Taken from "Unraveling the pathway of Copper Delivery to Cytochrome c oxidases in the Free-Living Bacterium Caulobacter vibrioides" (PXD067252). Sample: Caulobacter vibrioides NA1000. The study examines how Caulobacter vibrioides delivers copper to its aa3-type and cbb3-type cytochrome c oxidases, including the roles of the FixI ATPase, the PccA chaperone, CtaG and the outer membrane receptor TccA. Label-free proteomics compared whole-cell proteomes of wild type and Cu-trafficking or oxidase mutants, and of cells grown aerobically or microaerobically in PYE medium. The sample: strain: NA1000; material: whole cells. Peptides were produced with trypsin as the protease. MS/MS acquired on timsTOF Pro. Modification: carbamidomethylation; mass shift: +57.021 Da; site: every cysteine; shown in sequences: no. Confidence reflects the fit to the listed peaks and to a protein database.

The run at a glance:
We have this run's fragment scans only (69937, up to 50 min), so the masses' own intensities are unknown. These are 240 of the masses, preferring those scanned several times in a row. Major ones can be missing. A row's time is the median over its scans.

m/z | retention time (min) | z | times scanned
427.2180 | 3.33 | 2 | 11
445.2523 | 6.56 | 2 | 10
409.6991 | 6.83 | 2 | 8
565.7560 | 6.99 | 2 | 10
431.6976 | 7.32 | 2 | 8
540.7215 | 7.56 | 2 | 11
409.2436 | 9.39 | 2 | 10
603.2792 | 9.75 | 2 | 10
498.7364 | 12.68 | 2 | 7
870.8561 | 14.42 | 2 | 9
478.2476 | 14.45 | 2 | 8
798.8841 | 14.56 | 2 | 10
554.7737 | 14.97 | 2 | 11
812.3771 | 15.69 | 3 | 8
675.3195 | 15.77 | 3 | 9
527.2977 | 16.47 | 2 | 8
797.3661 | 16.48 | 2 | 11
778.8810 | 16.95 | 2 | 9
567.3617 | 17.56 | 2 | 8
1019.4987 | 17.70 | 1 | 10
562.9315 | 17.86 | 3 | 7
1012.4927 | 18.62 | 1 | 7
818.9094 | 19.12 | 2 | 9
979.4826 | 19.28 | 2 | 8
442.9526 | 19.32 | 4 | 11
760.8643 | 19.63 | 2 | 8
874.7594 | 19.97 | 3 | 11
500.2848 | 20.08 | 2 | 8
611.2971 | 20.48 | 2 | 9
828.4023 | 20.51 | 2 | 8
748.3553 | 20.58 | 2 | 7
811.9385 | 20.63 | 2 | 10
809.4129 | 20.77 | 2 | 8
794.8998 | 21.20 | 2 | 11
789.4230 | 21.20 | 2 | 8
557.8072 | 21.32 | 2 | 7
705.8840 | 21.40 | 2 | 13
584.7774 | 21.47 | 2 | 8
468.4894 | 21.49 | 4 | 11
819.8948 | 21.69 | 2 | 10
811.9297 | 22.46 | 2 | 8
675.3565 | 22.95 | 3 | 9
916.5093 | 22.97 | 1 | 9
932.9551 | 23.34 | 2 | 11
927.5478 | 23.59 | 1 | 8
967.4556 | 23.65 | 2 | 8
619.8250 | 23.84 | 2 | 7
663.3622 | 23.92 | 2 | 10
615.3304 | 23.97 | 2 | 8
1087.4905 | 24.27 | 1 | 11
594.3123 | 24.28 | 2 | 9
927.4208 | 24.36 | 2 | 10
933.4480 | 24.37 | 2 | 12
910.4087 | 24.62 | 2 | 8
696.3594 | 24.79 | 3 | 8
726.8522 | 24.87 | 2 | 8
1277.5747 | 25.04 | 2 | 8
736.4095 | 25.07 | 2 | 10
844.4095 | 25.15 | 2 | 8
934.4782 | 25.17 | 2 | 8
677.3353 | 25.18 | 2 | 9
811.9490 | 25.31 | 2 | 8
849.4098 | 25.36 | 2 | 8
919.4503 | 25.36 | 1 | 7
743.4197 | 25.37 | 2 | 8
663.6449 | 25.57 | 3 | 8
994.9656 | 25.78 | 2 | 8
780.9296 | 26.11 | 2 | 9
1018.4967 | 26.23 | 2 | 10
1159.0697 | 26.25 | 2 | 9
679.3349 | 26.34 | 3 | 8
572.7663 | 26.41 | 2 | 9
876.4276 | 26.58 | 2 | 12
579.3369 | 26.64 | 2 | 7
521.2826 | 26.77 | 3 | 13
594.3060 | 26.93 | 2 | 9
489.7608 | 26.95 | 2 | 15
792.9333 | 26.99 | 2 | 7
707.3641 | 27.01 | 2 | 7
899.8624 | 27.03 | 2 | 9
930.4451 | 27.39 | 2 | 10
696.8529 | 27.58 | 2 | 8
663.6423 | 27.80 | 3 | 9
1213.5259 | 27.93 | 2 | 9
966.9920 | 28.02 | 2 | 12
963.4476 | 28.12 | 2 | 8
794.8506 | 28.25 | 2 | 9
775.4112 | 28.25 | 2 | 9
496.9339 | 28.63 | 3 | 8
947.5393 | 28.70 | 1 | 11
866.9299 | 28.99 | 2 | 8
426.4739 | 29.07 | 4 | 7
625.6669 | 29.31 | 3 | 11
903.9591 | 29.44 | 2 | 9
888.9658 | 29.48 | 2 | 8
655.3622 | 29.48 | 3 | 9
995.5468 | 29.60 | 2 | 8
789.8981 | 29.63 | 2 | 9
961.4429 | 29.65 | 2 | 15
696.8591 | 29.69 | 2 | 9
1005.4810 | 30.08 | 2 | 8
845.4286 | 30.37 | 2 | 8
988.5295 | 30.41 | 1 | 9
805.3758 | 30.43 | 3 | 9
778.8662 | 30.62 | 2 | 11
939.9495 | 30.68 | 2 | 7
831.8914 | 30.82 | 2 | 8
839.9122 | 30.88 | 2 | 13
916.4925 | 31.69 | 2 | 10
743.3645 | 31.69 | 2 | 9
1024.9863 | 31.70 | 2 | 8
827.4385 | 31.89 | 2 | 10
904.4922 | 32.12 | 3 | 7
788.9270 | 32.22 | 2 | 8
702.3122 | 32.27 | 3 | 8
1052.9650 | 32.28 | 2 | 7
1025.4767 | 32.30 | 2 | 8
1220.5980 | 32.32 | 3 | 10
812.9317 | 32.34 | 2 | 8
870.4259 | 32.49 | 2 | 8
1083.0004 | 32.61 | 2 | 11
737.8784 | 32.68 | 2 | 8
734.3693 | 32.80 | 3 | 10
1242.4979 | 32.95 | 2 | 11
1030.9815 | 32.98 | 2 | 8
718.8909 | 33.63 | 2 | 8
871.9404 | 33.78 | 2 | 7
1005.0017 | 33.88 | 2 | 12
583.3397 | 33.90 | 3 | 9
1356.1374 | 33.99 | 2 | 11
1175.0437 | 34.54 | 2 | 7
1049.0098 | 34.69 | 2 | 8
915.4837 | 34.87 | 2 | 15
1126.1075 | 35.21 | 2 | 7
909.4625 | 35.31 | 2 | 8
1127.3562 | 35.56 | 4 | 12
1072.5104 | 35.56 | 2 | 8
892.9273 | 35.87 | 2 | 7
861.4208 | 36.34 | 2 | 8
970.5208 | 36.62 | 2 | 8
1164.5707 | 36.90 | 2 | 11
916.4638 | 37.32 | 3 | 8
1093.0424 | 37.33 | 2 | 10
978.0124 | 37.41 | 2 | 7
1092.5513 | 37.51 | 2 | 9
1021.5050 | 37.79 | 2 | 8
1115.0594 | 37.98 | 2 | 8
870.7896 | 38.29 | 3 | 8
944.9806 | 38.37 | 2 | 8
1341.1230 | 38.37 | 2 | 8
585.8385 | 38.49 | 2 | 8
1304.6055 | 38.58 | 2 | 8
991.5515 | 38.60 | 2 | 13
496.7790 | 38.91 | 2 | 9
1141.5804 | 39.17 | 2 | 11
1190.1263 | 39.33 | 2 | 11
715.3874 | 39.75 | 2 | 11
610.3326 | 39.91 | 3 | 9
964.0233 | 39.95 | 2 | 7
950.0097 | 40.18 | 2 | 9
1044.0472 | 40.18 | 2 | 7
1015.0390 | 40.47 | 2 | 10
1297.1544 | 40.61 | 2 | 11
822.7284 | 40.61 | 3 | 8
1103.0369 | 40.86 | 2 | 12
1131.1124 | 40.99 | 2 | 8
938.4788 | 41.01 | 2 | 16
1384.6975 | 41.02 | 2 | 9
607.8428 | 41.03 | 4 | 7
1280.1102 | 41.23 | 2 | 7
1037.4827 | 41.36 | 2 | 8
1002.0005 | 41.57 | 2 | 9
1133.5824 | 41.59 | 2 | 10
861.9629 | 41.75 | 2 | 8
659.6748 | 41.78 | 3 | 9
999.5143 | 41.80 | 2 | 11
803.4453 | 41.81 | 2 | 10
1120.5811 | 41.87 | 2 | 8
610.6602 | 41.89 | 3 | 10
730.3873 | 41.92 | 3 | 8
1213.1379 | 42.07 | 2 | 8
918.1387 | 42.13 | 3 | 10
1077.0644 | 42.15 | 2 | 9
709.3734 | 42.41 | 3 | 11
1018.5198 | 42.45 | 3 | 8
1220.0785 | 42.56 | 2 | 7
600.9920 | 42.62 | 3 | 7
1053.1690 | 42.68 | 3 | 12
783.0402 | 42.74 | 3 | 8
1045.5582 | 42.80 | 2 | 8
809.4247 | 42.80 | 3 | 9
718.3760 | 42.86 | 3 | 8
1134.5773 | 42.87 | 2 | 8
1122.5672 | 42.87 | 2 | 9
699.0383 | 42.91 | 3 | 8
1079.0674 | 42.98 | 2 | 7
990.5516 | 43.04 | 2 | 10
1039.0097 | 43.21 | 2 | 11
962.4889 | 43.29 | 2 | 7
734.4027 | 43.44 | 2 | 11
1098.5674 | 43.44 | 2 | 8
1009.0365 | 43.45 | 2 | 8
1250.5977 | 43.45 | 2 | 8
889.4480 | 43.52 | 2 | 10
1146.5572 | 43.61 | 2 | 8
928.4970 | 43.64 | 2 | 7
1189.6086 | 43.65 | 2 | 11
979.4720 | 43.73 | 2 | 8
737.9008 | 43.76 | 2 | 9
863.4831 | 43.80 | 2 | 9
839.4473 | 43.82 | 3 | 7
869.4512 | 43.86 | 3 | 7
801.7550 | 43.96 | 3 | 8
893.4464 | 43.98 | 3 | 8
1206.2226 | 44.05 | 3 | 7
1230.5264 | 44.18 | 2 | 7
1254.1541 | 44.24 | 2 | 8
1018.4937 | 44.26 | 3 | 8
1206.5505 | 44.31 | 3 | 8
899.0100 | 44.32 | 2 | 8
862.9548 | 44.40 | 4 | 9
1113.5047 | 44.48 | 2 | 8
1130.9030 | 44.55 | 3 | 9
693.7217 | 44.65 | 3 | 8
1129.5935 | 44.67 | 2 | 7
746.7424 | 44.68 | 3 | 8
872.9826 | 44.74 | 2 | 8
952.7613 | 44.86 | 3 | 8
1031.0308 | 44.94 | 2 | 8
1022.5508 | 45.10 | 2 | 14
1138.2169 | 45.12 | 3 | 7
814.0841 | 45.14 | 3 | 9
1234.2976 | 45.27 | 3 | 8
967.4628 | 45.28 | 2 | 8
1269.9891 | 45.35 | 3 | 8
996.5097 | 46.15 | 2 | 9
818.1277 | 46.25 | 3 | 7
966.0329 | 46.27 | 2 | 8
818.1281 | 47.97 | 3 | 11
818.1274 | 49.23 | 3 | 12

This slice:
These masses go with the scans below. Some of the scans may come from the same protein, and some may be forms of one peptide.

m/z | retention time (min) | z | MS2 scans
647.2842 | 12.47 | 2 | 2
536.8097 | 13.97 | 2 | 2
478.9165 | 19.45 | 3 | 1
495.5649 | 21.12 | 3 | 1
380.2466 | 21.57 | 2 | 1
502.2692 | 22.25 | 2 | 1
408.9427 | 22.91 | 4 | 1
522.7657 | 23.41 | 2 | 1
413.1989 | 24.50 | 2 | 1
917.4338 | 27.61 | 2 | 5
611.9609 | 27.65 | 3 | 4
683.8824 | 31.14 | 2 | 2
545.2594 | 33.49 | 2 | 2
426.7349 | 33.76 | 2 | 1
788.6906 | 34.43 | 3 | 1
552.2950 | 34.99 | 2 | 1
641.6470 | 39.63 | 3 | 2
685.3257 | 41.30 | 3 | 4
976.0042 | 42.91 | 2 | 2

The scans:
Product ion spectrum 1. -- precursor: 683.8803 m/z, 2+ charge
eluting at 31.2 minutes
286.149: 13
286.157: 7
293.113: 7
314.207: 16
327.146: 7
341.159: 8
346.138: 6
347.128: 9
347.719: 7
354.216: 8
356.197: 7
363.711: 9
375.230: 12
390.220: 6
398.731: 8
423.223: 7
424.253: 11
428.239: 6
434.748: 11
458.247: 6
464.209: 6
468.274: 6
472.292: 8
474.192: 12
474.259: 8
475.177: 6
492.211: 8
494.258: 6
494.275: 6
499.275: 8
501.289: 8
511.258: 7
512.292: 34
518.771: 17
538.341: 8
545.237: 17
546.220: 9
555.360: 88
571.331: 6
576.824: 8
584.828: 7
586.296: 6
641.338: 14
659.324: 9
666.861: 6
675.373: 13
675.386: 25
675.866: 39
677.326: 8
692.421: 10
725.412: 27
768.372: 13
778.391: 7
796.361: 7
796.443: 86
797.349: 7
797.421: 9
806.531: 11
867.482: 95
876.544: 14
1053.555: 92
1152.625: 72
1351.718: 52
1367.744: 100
Peptide: TIVWAANVHTVR, high, 99%
Protein: Erythromycin esterase family protein (CCNA_00910, A0A0H3C6M4)
Labelled peaks:
286.16 → int. VW
314.21 → b3
375.23 → y3
398.73 → y7++
494.28 → y4-H2O
512.29 → y4
518.77 → y9-NH3++
571.33 → b5
576.82 → y10++
675.37 → precursor-NH3++
725.41 → y6
796.44 → y7
867.48 → y8
1053.56 → y9
1152.63 → y10

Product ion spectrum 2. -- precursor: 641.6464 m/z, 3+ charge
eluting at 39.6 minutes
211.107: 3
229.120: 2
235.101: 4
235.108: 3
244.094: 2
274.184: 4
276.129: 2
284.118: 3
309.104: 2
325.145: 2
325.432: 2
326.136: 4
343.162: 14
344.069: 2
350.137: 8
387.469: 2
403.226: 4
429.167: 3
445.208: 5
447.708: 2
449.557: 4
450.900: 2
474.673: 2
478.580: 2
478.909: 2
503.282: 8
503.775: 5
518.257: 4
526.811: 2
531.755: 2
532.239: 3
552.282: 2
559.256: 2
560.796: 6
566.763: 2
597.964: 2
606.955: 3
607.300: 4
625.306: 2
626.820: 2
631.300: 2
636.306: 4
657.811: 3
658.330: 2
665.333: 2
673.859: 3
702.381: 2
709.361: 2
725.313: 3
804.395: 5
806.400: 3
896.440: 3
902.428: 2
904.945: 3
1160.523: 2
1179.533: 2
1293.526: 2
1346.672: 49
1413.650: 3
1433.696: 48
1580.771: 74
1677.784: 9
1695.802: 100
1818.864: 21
Peptide: NLDFSPEDLAFRDEVR, high, 99%
Protein: Acyl-CoA dehydrogenase (CCNA_01368, A0A0H3C7R5)
Labelled peaks:
211.11 → b2-NH3
229.12 → int. LD
235.11 → int. FS
274.18 → y2
325.15 → b3-H2O
326.14 → b3-NH3
343.16 → b3
350.14 → int. DFS
403.23 → y3
503.28 → y8++
518.26 → y4
552.28 → y9-NH3++
559.26 → b5-H2O
560.80 → y9++
625.31 → y10++
665.33 → y11-NH3++
804.40 → y6-NH3
896.44 → y15-NH3++
904.95 → y15++
1346.67 → y11
1433.70 → y12
1580.77 → y13
1677.78 → y14-H2O
1695.80 → y14

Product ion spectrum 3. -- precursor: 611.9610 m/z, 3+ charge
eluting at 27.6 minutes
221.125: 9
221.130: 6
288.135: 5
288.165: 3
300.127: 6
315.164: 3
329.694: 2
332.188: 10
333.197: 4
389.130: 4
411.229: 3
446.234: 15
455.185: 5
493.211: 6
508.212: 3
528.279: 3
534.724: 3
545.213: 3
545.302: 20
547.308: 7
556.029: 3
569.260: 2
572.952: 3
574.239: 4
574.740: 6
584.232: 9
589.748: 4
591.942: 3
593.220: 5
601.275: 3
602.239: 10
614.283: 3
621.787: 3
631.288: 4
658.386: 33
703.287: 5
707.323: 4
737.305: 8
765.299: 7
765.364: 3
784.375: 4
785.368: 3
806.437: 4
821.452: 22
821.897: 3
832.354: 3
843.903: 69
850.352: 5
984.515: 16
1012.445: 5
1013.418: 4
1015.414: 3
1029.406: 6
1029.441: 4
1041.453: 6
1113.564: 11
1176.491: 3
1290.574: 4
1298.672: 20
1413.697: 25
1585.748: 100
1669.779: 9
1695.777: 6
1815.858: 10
Peptide: FTGDDGKEYYLVNGQK, high, 99%
Protein: Acyl-CoA dehydrogenase (CCNA_01368, A0A0H3C7R5)
Labelled peaks:
221.13 → a2
288.14 → b3-H2O
315.16 → y3-NH3
329.69 → y6++
332.19 → y3
389.13 → int. TGDD
411.23 → y7++
446.23 → y4
528.28 → y5-NH3
545.30 → y5
569.26 → int. EYYL
593.22 → b6
658.39 → y6
784.38 → y14-H2O++
821.45 → y7
832.35 → b8-H2O
843.90 → y15++
850.35 → b8
984.52 → y8
1013.42 → b9
1113.56 → y9
1176.49 → b10
1298.67 → y11
1413.70 → y12
1585.75 → y14

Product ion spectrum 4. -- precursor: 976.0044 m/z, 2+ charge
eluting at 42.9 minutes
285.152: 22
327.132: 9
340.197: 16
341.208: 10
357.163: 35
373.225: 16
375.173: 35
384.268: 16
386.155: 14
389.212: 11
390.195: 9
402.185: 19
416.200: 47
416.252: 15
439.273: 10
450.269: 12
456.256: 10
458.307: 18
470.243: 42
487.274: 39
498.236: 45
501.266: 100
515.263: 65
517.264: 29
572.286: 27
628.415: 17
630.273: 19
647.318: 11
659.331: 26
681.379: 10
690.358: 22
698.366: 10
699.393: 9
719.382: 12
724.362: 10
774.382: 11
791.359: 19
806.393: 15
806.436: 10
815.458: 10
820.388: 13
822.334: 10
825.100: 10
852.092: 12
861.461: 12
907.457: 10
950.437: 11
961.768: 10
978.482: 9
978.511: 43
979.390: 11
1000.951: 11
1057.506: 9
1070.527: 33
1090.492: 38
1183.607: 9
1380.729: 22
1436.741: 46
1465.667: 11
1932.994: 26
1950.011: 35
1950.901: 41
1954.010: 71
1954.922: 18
Peptide: GINMVGPVIYTFGTPEQK, high, 99%
Protein: Acyl-CoA dehydrogenase (CCNA_01368, A0A0H3C7R5)
Labelled peaks:
285.15 → b3
416.20 → b4
498.24 → b5-NH3
501.27 → y4
515.26 → b5
572.29 → b6
659.33 → y6
690.36 → y12++
806.39 → y7
907.46 → y8
1070.53 → y9
1183.61 → y10
1436.74 → y13

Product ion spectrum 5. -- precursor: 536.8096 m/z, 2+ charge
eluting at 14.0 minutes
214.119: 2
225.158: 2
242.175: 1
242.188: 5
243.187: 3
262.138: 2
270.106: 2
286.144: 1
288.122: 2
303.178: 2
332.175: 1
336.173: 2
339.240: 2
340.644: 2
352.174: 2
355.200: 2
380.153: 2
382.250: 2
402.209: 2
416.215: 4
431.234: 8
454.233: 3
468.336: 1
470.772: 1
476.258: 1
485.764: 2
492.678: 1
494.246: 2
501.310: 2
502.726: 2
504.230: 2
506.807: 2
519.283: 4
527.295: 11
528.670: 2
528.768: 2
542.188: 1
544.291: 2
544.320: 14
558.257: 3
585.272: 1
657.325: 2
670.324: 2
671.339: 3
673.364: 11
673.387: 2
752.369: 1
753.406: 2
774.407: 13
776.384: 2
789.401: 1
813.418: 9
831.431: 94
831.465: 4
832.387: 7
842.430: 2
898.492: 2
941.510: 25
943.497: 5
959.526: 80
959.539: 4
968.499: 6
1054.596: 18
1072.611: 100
Peptide: IKGTEIQQR, high, 99%
Protein: Acyl-CoA dehydrogenase (CCNA_01368, A0A0H3C7R5)
Labelled peaks:
225.16 → b2-NH3
242.19 → b2
303.18 → y2
382.25 → b4-H2O
416.22 → y7++
431.23 → y3
527.30 → y4-NH3
544.32 → y4
673.36 → y5
753.41 → b7-NH3
774.41 → y6
813.42 → y7-H2O
831.43 → y7
898.49 → b8
941.51 → y8-H2O
959.53 → y8
1072.61 → precursor

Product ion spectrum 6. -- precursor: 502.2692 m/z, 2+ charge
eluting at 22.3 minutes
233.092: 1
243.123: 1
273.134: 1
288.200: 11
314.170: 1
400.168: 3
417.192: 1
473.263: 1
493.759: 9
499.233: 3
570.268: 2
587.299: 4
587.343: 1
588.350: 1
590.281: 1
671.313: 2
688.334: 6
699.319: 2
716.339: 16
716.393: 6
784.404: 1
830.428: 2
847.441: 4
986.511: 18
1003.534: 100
Peptide: RMEVAELR, high, 99%
Protein: Uncharacterized protein (CCNA_02030, A0A0H3C9N2)
Labelled peaks:
288.20 → y2
314.17 → int. AEL
400.17 → b3-NH3
417.19 → b3
493.76 → precursor-NH3++
499.23 → b4-NH3
570.27 → b5-NH3
587.30 → b5
587.34 → y5
699.32 → b6-NH3
716.34 → b6
716.39 → y6
847.44 → y7
1003.53 → precursor

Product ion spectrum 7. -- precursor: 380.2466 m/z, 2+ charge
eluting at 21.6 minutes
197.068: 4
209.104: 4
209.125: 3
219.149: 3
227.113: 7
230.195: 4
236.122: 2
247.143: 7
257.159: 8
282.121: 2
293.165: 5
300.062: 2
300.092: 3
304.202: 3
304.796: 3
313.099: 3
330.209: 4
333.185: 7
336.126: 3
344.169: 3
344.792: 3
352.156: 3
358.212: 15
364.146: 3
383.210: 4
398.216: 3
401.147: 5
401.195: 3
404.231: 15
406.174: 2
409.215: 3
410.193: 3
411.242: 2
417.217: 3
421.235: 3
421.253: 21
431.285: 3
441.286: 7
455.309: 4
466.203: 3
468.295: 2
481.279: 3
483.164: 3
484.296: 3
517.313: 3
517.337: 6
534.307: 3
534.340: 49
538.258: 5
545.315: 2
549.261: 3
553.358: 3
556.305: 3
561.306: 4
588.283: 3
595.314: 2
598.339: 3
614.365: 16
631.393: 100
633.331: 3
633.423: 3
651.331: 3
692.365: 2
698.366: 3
Peptide: no peptide assigned

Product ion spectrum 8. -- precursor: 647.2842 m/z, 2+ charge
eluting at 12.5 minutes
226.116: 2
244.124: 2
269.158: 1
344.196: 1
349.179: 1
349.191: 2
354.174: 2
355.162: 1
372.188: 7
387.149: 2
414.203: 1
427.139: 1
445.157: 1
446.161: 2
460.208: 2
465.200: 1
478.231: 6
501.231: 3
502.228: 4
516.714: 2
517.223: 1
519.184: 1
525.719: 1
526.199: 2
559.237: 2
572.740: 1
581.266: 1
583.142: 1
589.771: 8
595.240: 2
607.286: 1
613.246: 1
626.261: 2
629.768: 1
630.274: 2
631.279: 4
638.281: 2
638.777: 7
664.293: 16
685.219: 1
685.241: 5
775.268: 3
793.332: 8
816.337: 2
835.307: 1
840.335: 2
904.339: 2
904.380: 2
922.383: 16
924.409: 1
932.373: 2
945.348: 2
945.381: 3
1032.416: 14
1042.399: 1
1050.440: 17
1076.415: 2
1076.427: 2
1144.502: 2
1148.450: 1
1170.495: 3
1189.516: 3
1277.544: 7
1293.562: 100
Peptide: DKQEEGEEMAK, high, 99%
Protein: Acyl-CoA dehydrogenase (CCNA_01368, A0A0H3C7R5)
Labelled peaks:
226.12 → b2-H2O
244.12 → b2
344.20 → a3
349.19 → y3
354.17 → b3-H2O
355.16 → b3-NH3
372.19 → b3
387.15 → int. QEE
445.16 → int. EEGE
478.23 → y4
501.23 → b4
516.71 → y9-H2O++
525.72 → y9++
581.27 → y10-NH3++
589.77 → y10++
613.25 → b5-NH3
630.27 → b5
638.28 → precursor-H2O++
638.78 → precursor-NH3++
664.29 → y6
793.33 → y7
816.34 → b7
904.38 → y8-H2O
922.38 → y8
945.38 → b8
1032.42 → y9-H2O
1050.44 → y9
1076.42 → b9
1293.56 → precursor

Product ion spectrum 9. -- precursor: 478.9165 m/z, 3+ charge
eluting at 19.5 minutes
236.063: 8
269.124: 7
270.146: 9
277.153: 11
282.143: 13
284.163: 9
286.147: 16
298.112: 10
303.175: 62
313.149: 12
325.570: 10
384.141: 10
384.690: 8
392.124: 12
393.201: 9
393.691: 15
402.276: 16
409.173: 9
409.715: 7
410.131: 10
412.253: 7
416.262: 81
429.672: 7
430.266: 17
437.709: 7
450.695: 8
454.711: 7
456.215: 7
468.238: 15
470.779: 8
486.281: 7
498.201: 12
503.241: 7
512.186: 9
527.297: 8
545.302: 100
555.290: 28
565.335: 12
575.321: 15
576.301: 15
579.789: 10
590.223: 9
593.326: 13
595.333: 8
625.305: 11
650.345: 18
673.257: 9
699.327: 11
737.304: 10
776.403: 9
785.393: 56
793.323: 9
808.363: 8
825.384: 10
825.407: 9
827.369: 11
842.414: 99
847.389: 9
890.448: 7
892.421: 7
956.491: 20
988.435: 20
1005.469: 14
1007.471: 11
Peptide: KTSIYGGS(-18.01)NEIQR, fairly high, 85%
Protein: Acyl-CoA dehydrogenase (CCNA_01368, A0A0H3C7R5)
Labelled peaks:
277.15 → int. IY
286.15 → y2-NH3
298.11 → int. GGS(-18.01)N
303.18 → y2
384.69 → y7-NH3++
393.20 → y7++
412.25 → b4-H2O
416.26 → y3
430.27 → b4
503.24 → y9++
527.30 → y4-H2O
545.30 → y4
565.34 → a5
575.32 → b5-H2O
576.30 → b5-NH3
593.33 → b5
650.35 → b6
776.40 → b8
785.39 → y7
825.38 → y8-NH3
842.41 → y8
890.45 → b9
988.44 → y9-NH3
1005.47 → y9

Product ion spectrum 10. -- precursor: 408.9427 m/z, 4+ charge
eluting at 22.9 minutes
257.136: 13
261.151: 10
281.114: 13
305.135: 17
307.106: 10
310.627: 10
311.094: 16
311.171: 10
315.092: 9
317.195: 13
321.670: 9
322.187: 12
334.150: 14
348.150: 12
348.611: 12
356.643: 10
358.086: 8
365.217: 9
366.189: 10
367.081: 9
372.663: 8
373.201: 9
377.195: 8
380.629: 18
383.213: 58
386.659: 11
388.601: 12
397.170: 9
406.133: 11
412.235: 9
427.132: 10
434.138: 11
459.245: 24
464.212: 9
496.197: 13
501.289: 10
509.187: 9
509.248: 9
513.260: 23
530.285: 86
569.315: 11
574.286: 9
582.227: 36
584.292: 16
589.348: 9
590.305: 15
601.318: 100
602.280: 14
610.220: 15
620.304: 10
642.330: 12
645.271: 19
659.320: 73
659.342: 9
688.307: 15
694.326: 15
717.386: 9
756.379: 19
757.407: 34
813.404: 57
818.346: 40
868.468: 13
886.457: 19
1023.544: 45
Peptide: DGDNAHPIGPEFAHR, fairly high, 90%
Protein: Acyl-CoA dehydrogenase (CCNA_01368, A0A0H3C7R5)
Labelled peaks:
257.14 → y4-NH3++
365.22 → int. PIGP
366.19 → y3-NH3
383.21 → y3
513.26 → y4-NH3
530.29 → y4
582.23 → a6
610.22 → b6
659.32 → y5
756.38 → y6
813.40 → y7
1023.54 → y9

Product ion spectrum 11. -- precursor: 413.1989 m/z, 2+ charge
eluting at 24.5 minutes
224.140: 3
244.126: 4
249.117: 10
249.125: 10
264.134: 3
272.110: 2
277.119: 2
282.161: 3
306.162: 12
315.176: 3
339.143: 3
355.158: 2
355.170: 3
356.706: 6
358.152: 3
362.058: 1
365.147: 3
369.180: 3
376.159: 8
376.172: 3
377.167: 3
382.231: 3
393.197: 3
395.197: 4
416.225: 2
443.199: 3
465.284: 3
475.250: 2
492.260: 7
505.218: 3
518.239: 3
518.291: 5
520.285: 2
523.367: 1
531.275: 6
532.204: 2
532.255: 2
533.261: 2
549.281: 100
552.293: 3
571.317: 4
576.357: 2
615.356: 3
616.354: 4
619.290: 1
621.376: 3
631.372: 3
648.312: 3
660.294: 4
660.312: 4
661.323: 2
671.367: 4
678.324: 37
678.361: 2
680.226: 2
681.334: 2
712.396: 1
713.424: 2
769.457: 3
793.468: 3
Peptide: FEGVSMR, high, 99%
Protein: Cell division ATP-binding protein FtsE (ftsE, A0A0H3CBQ9)
Labelled peaks:
249.13 → a2
277.12 → b2
306.16 → y2
393.20 → y3
492.26 → y4
531.28 → y5-H2O
532.26 → y5-NH3
549.28 → y5
660.31 → y6-H2O
678.32 → y6

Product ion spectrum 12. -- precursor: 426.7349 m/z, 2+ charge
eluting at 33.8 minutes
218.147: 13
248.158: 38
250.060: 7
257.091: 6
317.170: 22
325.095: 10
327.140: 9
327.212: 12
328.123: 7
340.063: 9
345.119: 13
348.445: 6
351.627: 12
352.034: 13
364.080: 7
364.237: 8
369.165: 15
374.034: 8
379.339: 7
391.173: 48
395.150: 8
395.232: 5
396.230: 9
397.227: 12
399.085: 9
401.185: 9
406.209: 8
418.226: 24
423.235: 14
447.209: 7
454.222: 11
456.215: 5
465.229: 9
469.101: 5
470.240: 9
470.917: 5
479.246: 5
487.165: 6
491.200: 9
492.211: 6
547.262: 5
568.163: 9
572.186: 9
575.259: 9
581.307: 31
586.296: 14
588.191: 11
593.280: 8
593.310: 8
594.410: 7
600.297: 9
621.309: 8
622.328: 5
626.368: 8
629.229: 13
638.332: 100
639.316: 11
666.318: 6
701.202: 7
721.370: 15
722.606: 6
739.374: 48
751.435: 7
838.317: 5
Peptide: LTGWFTK, high, 99%
Protein: Uncharacterized protein (CCNA_02030, A0A0H3C9N2)
Labelled peaks:
248.16 → y2
391.17 → int. GWF
395.23 → y3
418.23 → precursor-NH3++
581.31 → y4
621.31 → y5-NH3
638.33 → y5
721.37 → y6-H2O
739.37 → y6

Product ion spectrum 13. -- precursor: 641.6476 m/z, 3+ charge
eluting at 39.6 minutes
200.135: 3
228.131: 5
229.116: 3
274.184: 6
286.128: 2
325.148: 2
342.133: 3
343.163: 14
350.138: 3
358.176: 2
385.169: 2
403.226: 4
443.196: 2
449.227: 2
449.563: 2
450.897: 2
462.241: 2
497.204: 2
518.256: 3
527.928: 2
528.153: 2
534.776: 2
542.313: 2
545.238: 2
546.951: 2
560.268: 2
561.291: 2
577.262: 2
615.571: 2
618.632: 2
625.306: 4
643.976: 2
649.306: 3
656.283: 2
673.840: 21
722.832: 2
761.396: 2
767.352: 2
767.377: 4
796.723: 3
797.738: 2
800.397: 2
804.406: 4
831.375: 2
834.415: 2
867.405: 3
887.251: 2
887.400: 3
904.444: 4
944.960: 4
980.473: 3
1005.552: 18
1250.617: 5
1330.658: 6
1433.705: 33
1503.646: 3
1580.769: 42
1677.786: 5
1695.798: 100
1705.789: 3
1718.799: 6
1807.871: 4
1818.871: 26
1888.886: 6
Same precursor as scan 2 and at about the same time. Shared peaks include that scan's b3, y2, y3, y4, y10++, y12, y13 and y14.
Peptide: NLDFSPEDLAFRDEVR, high, 99%
Protein: Acyl-CoA dehydrogenase (CCNA_01368, A0A0H3C7R5)
Labelled peaks:
228.13 → b2
229.12 → int. LD
274.18 → y2
325.15 → b3-H2O
343.16 → b3
403.23 → y3
518.26 → y4
577.26 → b5
625.31 → y10++
673.84 → y11++
804.41 → y6-NH3
1005.55 → y8
1433.71 → y12
1503.65 → b13-NH3
1580.77 → y13
1677.79 → y14-H2O
1695.80 → y14

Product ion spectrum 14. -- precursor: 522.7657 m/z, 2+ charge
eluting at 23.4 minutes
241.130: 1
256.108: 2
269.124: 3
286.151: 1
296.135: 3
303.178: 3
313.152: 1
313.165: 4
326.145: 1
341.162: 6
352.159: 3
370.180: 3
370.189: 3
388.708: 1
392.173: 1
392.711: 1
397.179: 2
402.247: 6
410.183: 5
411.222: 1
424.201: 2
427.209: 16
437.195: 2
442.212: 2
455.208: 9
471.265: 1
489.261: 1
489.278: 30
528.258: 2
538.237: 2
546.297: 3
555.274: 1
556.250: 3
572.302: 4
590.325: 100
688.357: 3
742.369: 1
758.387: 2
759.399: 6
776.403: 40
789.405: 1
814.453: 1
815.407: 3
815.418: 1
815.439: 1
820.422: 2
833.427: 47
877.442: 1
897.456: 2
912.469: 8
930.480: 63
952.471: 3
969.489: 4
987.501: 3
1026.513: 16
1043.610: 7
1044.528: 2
Peptide: GGPGWTSVQR, high, 99%
Protein: Acyl-CoA dehydrogenase (CCNA_01368, A0A0H3C7R5)
Labelled peaks:
241.13 → a4
269.12 → b4
286.15 → y2-NH3
303.18 → y2
341.16 → int. PGW
388.71 → y6++
402.25 → y3
427.21 → a5
437.20 → b5-H2O
442.21 → int. PGWT
455.21 → b5
471.27 → y4-H2O
489.28 → y4
528.26 → a6
538.24 → b6-H2O
556.25 → b6
590.33 → y5
758.39 → y6-H2O
776.40 → y6
815.42 → y7-H2O
833.43 → y7
912.47 → y8-H2O
930.48 → y8
969.49 → y9-H2O
987.50 → y9
1044.53 → precursor

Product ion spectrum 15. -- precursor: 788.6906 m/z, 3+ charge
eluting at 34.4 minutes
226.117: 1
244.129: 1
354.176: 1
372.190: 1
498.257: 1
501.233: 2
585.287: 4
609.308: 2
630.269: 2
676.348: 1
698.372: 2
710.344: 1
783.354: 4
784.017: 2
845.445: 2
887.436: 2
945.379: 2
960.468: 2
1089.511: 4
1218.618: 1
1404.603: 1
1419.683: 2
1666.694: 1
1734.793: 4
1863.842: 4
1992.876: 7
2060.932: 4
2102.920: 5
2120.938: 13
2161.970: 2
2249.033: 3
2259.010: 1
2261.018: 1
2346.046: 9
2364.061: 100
Compared with scan 8, the neutral mass is about 1070.50 Da heavier. The peaks in common include scan 8's b2, b3, b4, b5 and b8. Shifted by that mass: that scan's y3 to 1419.68 (y11 here), y6 to 1734.79 (y14 here), y7 to 1863.84 (y15 here), y8 to 1992.88 (y16 here), y9 to 2120.94 (y17 here).
Peptide: DKQEEGEEMAKEDFLSWHR, high, 99%
Protein: Acyl-CoA dehydrogenase (CCNA_01368, A0A0H3C7R5)
Labelled peaks:
226.12 → b2-H2O
244.13 → b2
354.18 → b3-H2O
372.19 → b3
498.26 → y3
501.23 → b4
585.29 → y4
609.31 → y9++
630.27 → b5
698.37 → y5
710.34 → y11++
845.45 → y6
945.38 → b8
960.47 → y7
1089.51 → y8
1404.60 → b12
1419.68 → y11
1666.69 → b14
1734.79 → y14
1863.84 → y15
1992.88 → y16
2102.92 → y17-H2O
2120.94 → y17
2249.03 → y18
2364.06 → precursor

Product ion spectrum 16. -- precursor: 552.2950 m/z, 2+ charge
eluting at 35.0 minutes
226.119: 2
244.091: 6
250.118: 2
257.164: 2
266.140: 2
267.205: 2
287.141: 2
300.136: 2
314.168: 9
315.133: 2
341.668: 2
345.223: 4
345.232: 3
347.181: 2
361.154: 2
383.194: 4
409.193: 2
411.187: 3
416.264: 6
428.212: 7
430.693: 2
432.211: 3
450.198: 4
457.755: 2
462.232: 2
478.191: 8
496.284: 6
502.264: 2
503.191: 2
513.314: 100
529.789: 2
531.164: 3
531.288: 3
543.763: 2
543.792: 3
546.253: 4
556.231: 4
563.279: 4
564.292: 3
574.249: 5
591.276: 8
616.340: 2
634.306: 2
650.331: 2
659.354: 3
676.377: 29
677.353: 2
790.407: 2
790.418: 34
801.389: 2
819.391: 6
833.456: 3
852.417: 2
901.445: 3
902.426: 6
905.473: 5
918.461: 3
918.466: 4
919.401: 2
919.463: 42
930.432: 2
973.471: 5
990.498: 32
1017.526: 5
Peptide: IAENYPAGLR, high, 99%
Protein: Acyl-CoA dehydrogenase (CCNA_01368, A0A0H3C7R5)
Labelled peaks:
226.12 → int. PAG
244.09 → int. EN
314.17 → b3
345.22 → y3
411.19 → b4-NH3
416.26 → y4
428.21 → b4
478.19 → int. AENY
496.28 → y5-NH3
513.31 → y5
563.28 → a5
574.25 → b5-NH3
591.28 → b5
659.35 → y6-NH3
676.38 → y6
790.42 → y7
901.45 → y8-H2O
902.43 → y8-NH3
919.46 → y8
973.47 → y9-NH3
990.50 → y9

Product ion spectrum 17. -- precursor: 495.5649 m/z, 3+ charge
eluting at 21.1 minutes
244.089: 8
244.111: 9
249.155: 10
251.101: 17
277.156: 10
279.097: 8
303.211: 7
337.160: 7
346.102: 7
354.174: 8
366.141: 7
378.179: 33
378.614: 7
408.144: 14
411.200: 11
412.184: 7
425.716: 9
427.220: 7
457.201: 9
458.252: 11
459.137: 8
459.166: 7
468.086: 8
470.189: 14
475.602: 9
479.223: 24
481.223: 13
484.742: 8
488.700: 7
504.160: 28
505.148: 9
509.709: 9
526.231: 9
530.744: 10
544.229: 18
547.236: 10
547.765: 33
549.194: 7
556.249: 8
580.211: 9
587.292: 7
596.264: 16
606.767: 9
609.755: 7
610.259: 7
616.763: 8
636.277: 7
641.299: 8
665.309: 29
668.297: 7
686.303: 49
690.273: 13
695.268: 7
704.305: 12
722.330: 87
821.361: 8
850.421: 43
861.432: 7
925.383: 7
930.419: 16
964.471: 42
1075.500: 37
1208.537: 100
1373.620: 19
Peptide: IYDENKGWTCAK, high, 99%
Protein: Acyl-CoA dehydrogenase (CCNA_01368, A0A0H3C7R5)
Labelled peaks:
251.10 → int. YD-CO
277.16 → b2
279.10 → int. YD
378.18 → y3
425.72 → y7++
479.22 → y4
596.26 → y10-NH3++
665.31 → y5
686.30 → y11++
722.33 → y6
850.42 → y7
964.47 → y8
1075.50 → y9-H2O
1208.54 → y10

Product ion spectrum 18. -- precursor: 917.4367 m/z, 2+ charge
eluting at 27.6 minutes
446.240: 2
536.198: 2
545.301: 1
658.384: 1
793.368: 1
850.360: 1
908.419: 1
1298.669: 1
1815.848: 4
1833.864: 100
The same neutral mass as scan 3, at another charge and at about the same time. Recurring here: that scan's b8, y4, y5, y6 and y11.
Peptide: FTGDDGKEYYLVNGQK, fairly high, 90%
Protein: Acyl-CoA dehydrogenase (CCNA_01368, A0A0H3C7R5)
Labelled peaks:
446.24 → y4
536.20 → b5
545.30 → y5
658.38 → y6
793.37 → y14++
850.36 → b8
908.42 → precursor-H2O++
1298.67 → y11
1833.86 → precursor

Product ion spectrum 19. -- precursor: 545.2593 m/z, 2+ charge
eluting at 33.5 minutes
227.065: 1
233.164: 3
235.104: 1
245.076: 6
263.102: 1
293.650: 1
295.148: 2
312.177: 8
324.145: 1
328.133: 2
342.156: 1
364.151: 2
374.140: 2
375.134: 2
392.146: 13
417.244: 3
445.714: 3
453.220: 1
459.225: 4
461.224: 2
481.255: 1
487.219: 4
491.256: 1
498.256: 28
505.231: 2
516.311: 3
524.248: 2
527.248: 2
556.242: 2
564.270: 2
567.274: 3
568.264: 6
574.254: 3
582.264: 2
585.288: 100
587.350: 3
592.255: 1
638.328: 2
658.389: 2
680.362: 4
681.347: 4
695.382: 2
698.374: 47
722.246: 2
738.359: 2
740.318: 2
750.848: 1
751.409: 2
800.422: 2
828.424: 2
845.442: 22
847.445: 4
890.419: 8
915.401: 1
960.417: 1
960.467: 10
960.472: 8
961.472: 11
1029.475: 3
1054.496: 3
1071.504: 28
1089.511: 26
Against scan 15, the neutral mass is about 1274.55 Da lighter. Recurring here: scan 15's y3, y4, y5, y6 and y7. Moved by the same mass: scan 15's b14 to 392.15 (b3 here).
Peptide: EDFLSWHR, high, 99%
Protein: Acyl-CoA dehydrogenase (CCNA_01368, A0A0H3C7R5)
Labelled peaks:
227.07 → b2-H2O
245.08 → b2
263.10 → int. DF
295.15 → y2-NH3
312.18 → y2
324.15 → int. WH
364.15 → a3
374.14 → b3-H2O
392.15 → b3
487.22 → b4-H2O
498.26 → y3
505.23 → b4
567.27 → y4-H2O
568.26 → y4-NH3
574.25 → b5-H2O
585.29 → y4
592.26 → b5
680.36 → y5-H2O
681.35 → y5-NH3
698.37 → y5
828.42 → y6-NH3
845.44 → y6
915.40 → b7
960.47 → y7
961.47 → y7 iso1
1089.51 → precursor

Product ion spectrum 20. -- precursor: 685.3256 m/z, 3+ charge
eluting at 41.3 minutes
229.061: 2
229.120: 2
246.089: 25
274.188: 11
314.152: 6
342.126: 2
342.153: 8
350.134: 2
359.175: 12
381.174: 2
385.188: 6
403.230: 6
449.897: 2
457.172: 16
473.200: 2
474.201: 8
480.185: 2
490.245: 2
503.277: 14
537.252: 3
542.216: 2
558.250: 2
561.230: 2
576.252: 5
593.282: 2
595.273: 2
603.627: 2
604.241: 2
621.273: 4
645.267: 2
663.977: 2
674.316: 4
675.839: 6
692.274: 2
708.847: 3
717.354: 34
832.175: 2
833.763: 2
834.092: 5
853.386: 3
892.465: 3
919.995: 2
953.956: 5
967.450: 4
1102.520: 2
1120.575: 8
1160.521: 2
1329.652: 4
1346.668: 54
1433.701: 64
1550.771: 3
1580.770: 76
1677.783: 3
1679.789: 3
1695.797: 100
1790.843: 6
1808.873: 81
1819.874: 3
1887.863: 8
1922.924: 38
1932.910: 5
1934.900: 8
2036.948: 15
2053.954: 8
Relative to scan 13, the neutral mass is about 131.03 Da heavier. Shared peaks include scan 13's y2, y3, y12, y13 and y14. Shifted by that mass: that scan's b2 to 359.18 (b3 here), b3 to 474.20 (b4 here).
Peptide: MNLDFSPEDLAFRDEVR, high, 99%
Protein: Acyl-CoA dehydrogenase (CCNA_01368, A0A0H3C7R5)
Labelled peaks:
229.12 → int. LD
246.09 → b2
274.19 → y2
342.13 → int. PED
350.13 → int. DFS
359.18 → b3
403.23 → y3
457.17 → b4-NH3
474.20 → b4
490.25 → int. AFRD
503.28 → y8++
604.24 → b5-NH3
621.27 → b5
708.85 → y12-NH3++
717.35 → y12++
892.47 → y7
1120.58 → y9
1329.65 → y11-NH3
1346.67 → y11
1433.70 → y12
1580.77 → y13
1677.78 → y14-H2O
1695.80 → y14
1808.87 → y15
1922.92 → y16
2053.95 → precursor

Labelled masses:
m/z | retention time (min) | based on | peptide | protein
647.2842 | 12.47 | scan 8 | DKQEEGEEMAK | Acyl-CoA dehydrogenase (A0A0H3C7R5)
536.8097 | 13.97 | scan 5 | IKGTEIQQR | Acyl-CoA dehydrogenase (A0A0H3C7R5)
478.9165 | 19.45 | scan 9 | KTSIYGGS(-18.01)NEIQR | Acyl-CoA dehydrogenase (A0A0H3C7R5)
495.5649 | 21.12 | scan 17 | IYDENKGWTCAK | Acyl-CoA dehydrogenase (A0A0H3C7R5)
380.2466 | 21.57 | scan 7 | unassigned | -
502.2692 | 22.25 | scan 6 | RMEVAELR | Uncharacterized protein (A0A0H3C9N2)
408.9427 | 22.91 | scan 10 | DGDNAHPIGPEFAHR | Acyl-CoA dehydrogenase (A0A0H3C7R5)
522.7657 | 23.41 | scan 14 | GGPGWTSVQR | Acyl-CoA dehydrogenase (A0A0H3C7R5)
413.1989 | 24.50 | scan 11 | FEGVSMR | ftsE
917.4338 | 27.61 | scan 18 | FTGDDGKEYYLVNGQK | Acyl-CoA dehydrogenase (A0A0H3C7R5)
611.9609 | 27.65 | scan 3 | FTGDDGKEYYLVNGQK | Acyl-CoA dehydrogenase (A0A0H3C7R5)
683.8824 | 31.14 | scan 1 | TIVWAANVHTVR | Erythromycin esterase family protein (A0A0H3C6M4)
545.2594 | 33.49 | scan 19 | EDFLSWHR | Acyl-CoA dehydrogenase (A0A0H3C7R5)
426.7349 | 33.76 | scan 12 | LTGWFTK | Uncharacterized protein (A0A0H3C9N2)
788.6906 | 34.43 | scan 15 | DKQEEGEEMAKEDFLSWHR | Acyl-CoA dehydrogenase (A0A0H3C7R5)
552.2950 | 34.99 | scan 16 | IAENYPAGLR | Acyl-CoA dehydrogenase (A0A0H3C7R5)
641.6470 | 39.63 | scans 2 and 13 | NLDFSPEDLAFRDEVR | Acyl-CoA dehydrogenase (A0A0H3C7R5)
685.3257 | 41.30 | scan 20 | MNLDFSPEDLAFRDEVR | Acyl-CoA dehydrogenase (A0A0H3C7R5)
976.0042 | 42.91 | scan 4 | GINMVGPVIYTFGTPEQK | Acyl-CoA dehydrogenase (A0A0H3C7R5)

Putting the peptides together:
- Scans 2, 3, 4, 5, 8, 9, 10, 13, 14, 15, 16, 17, 18, 19 and 20: 13 peptides of Acyl-CoA dehydrogenase (CCNA_01368, A0A0H3C7R5). These scans cover residues 1-17, 20-48, 65-74, 93-110, 147-162, 232-243, 327-335, 358-372 and 382-394 of its 404 residues.
- Scans 6 and 12: 2 peptides of Uncharacterized protein (CCNA_02030, A0A0H3C9N2). These scans cover residues 31-37 and 68-75 of its 131 residues.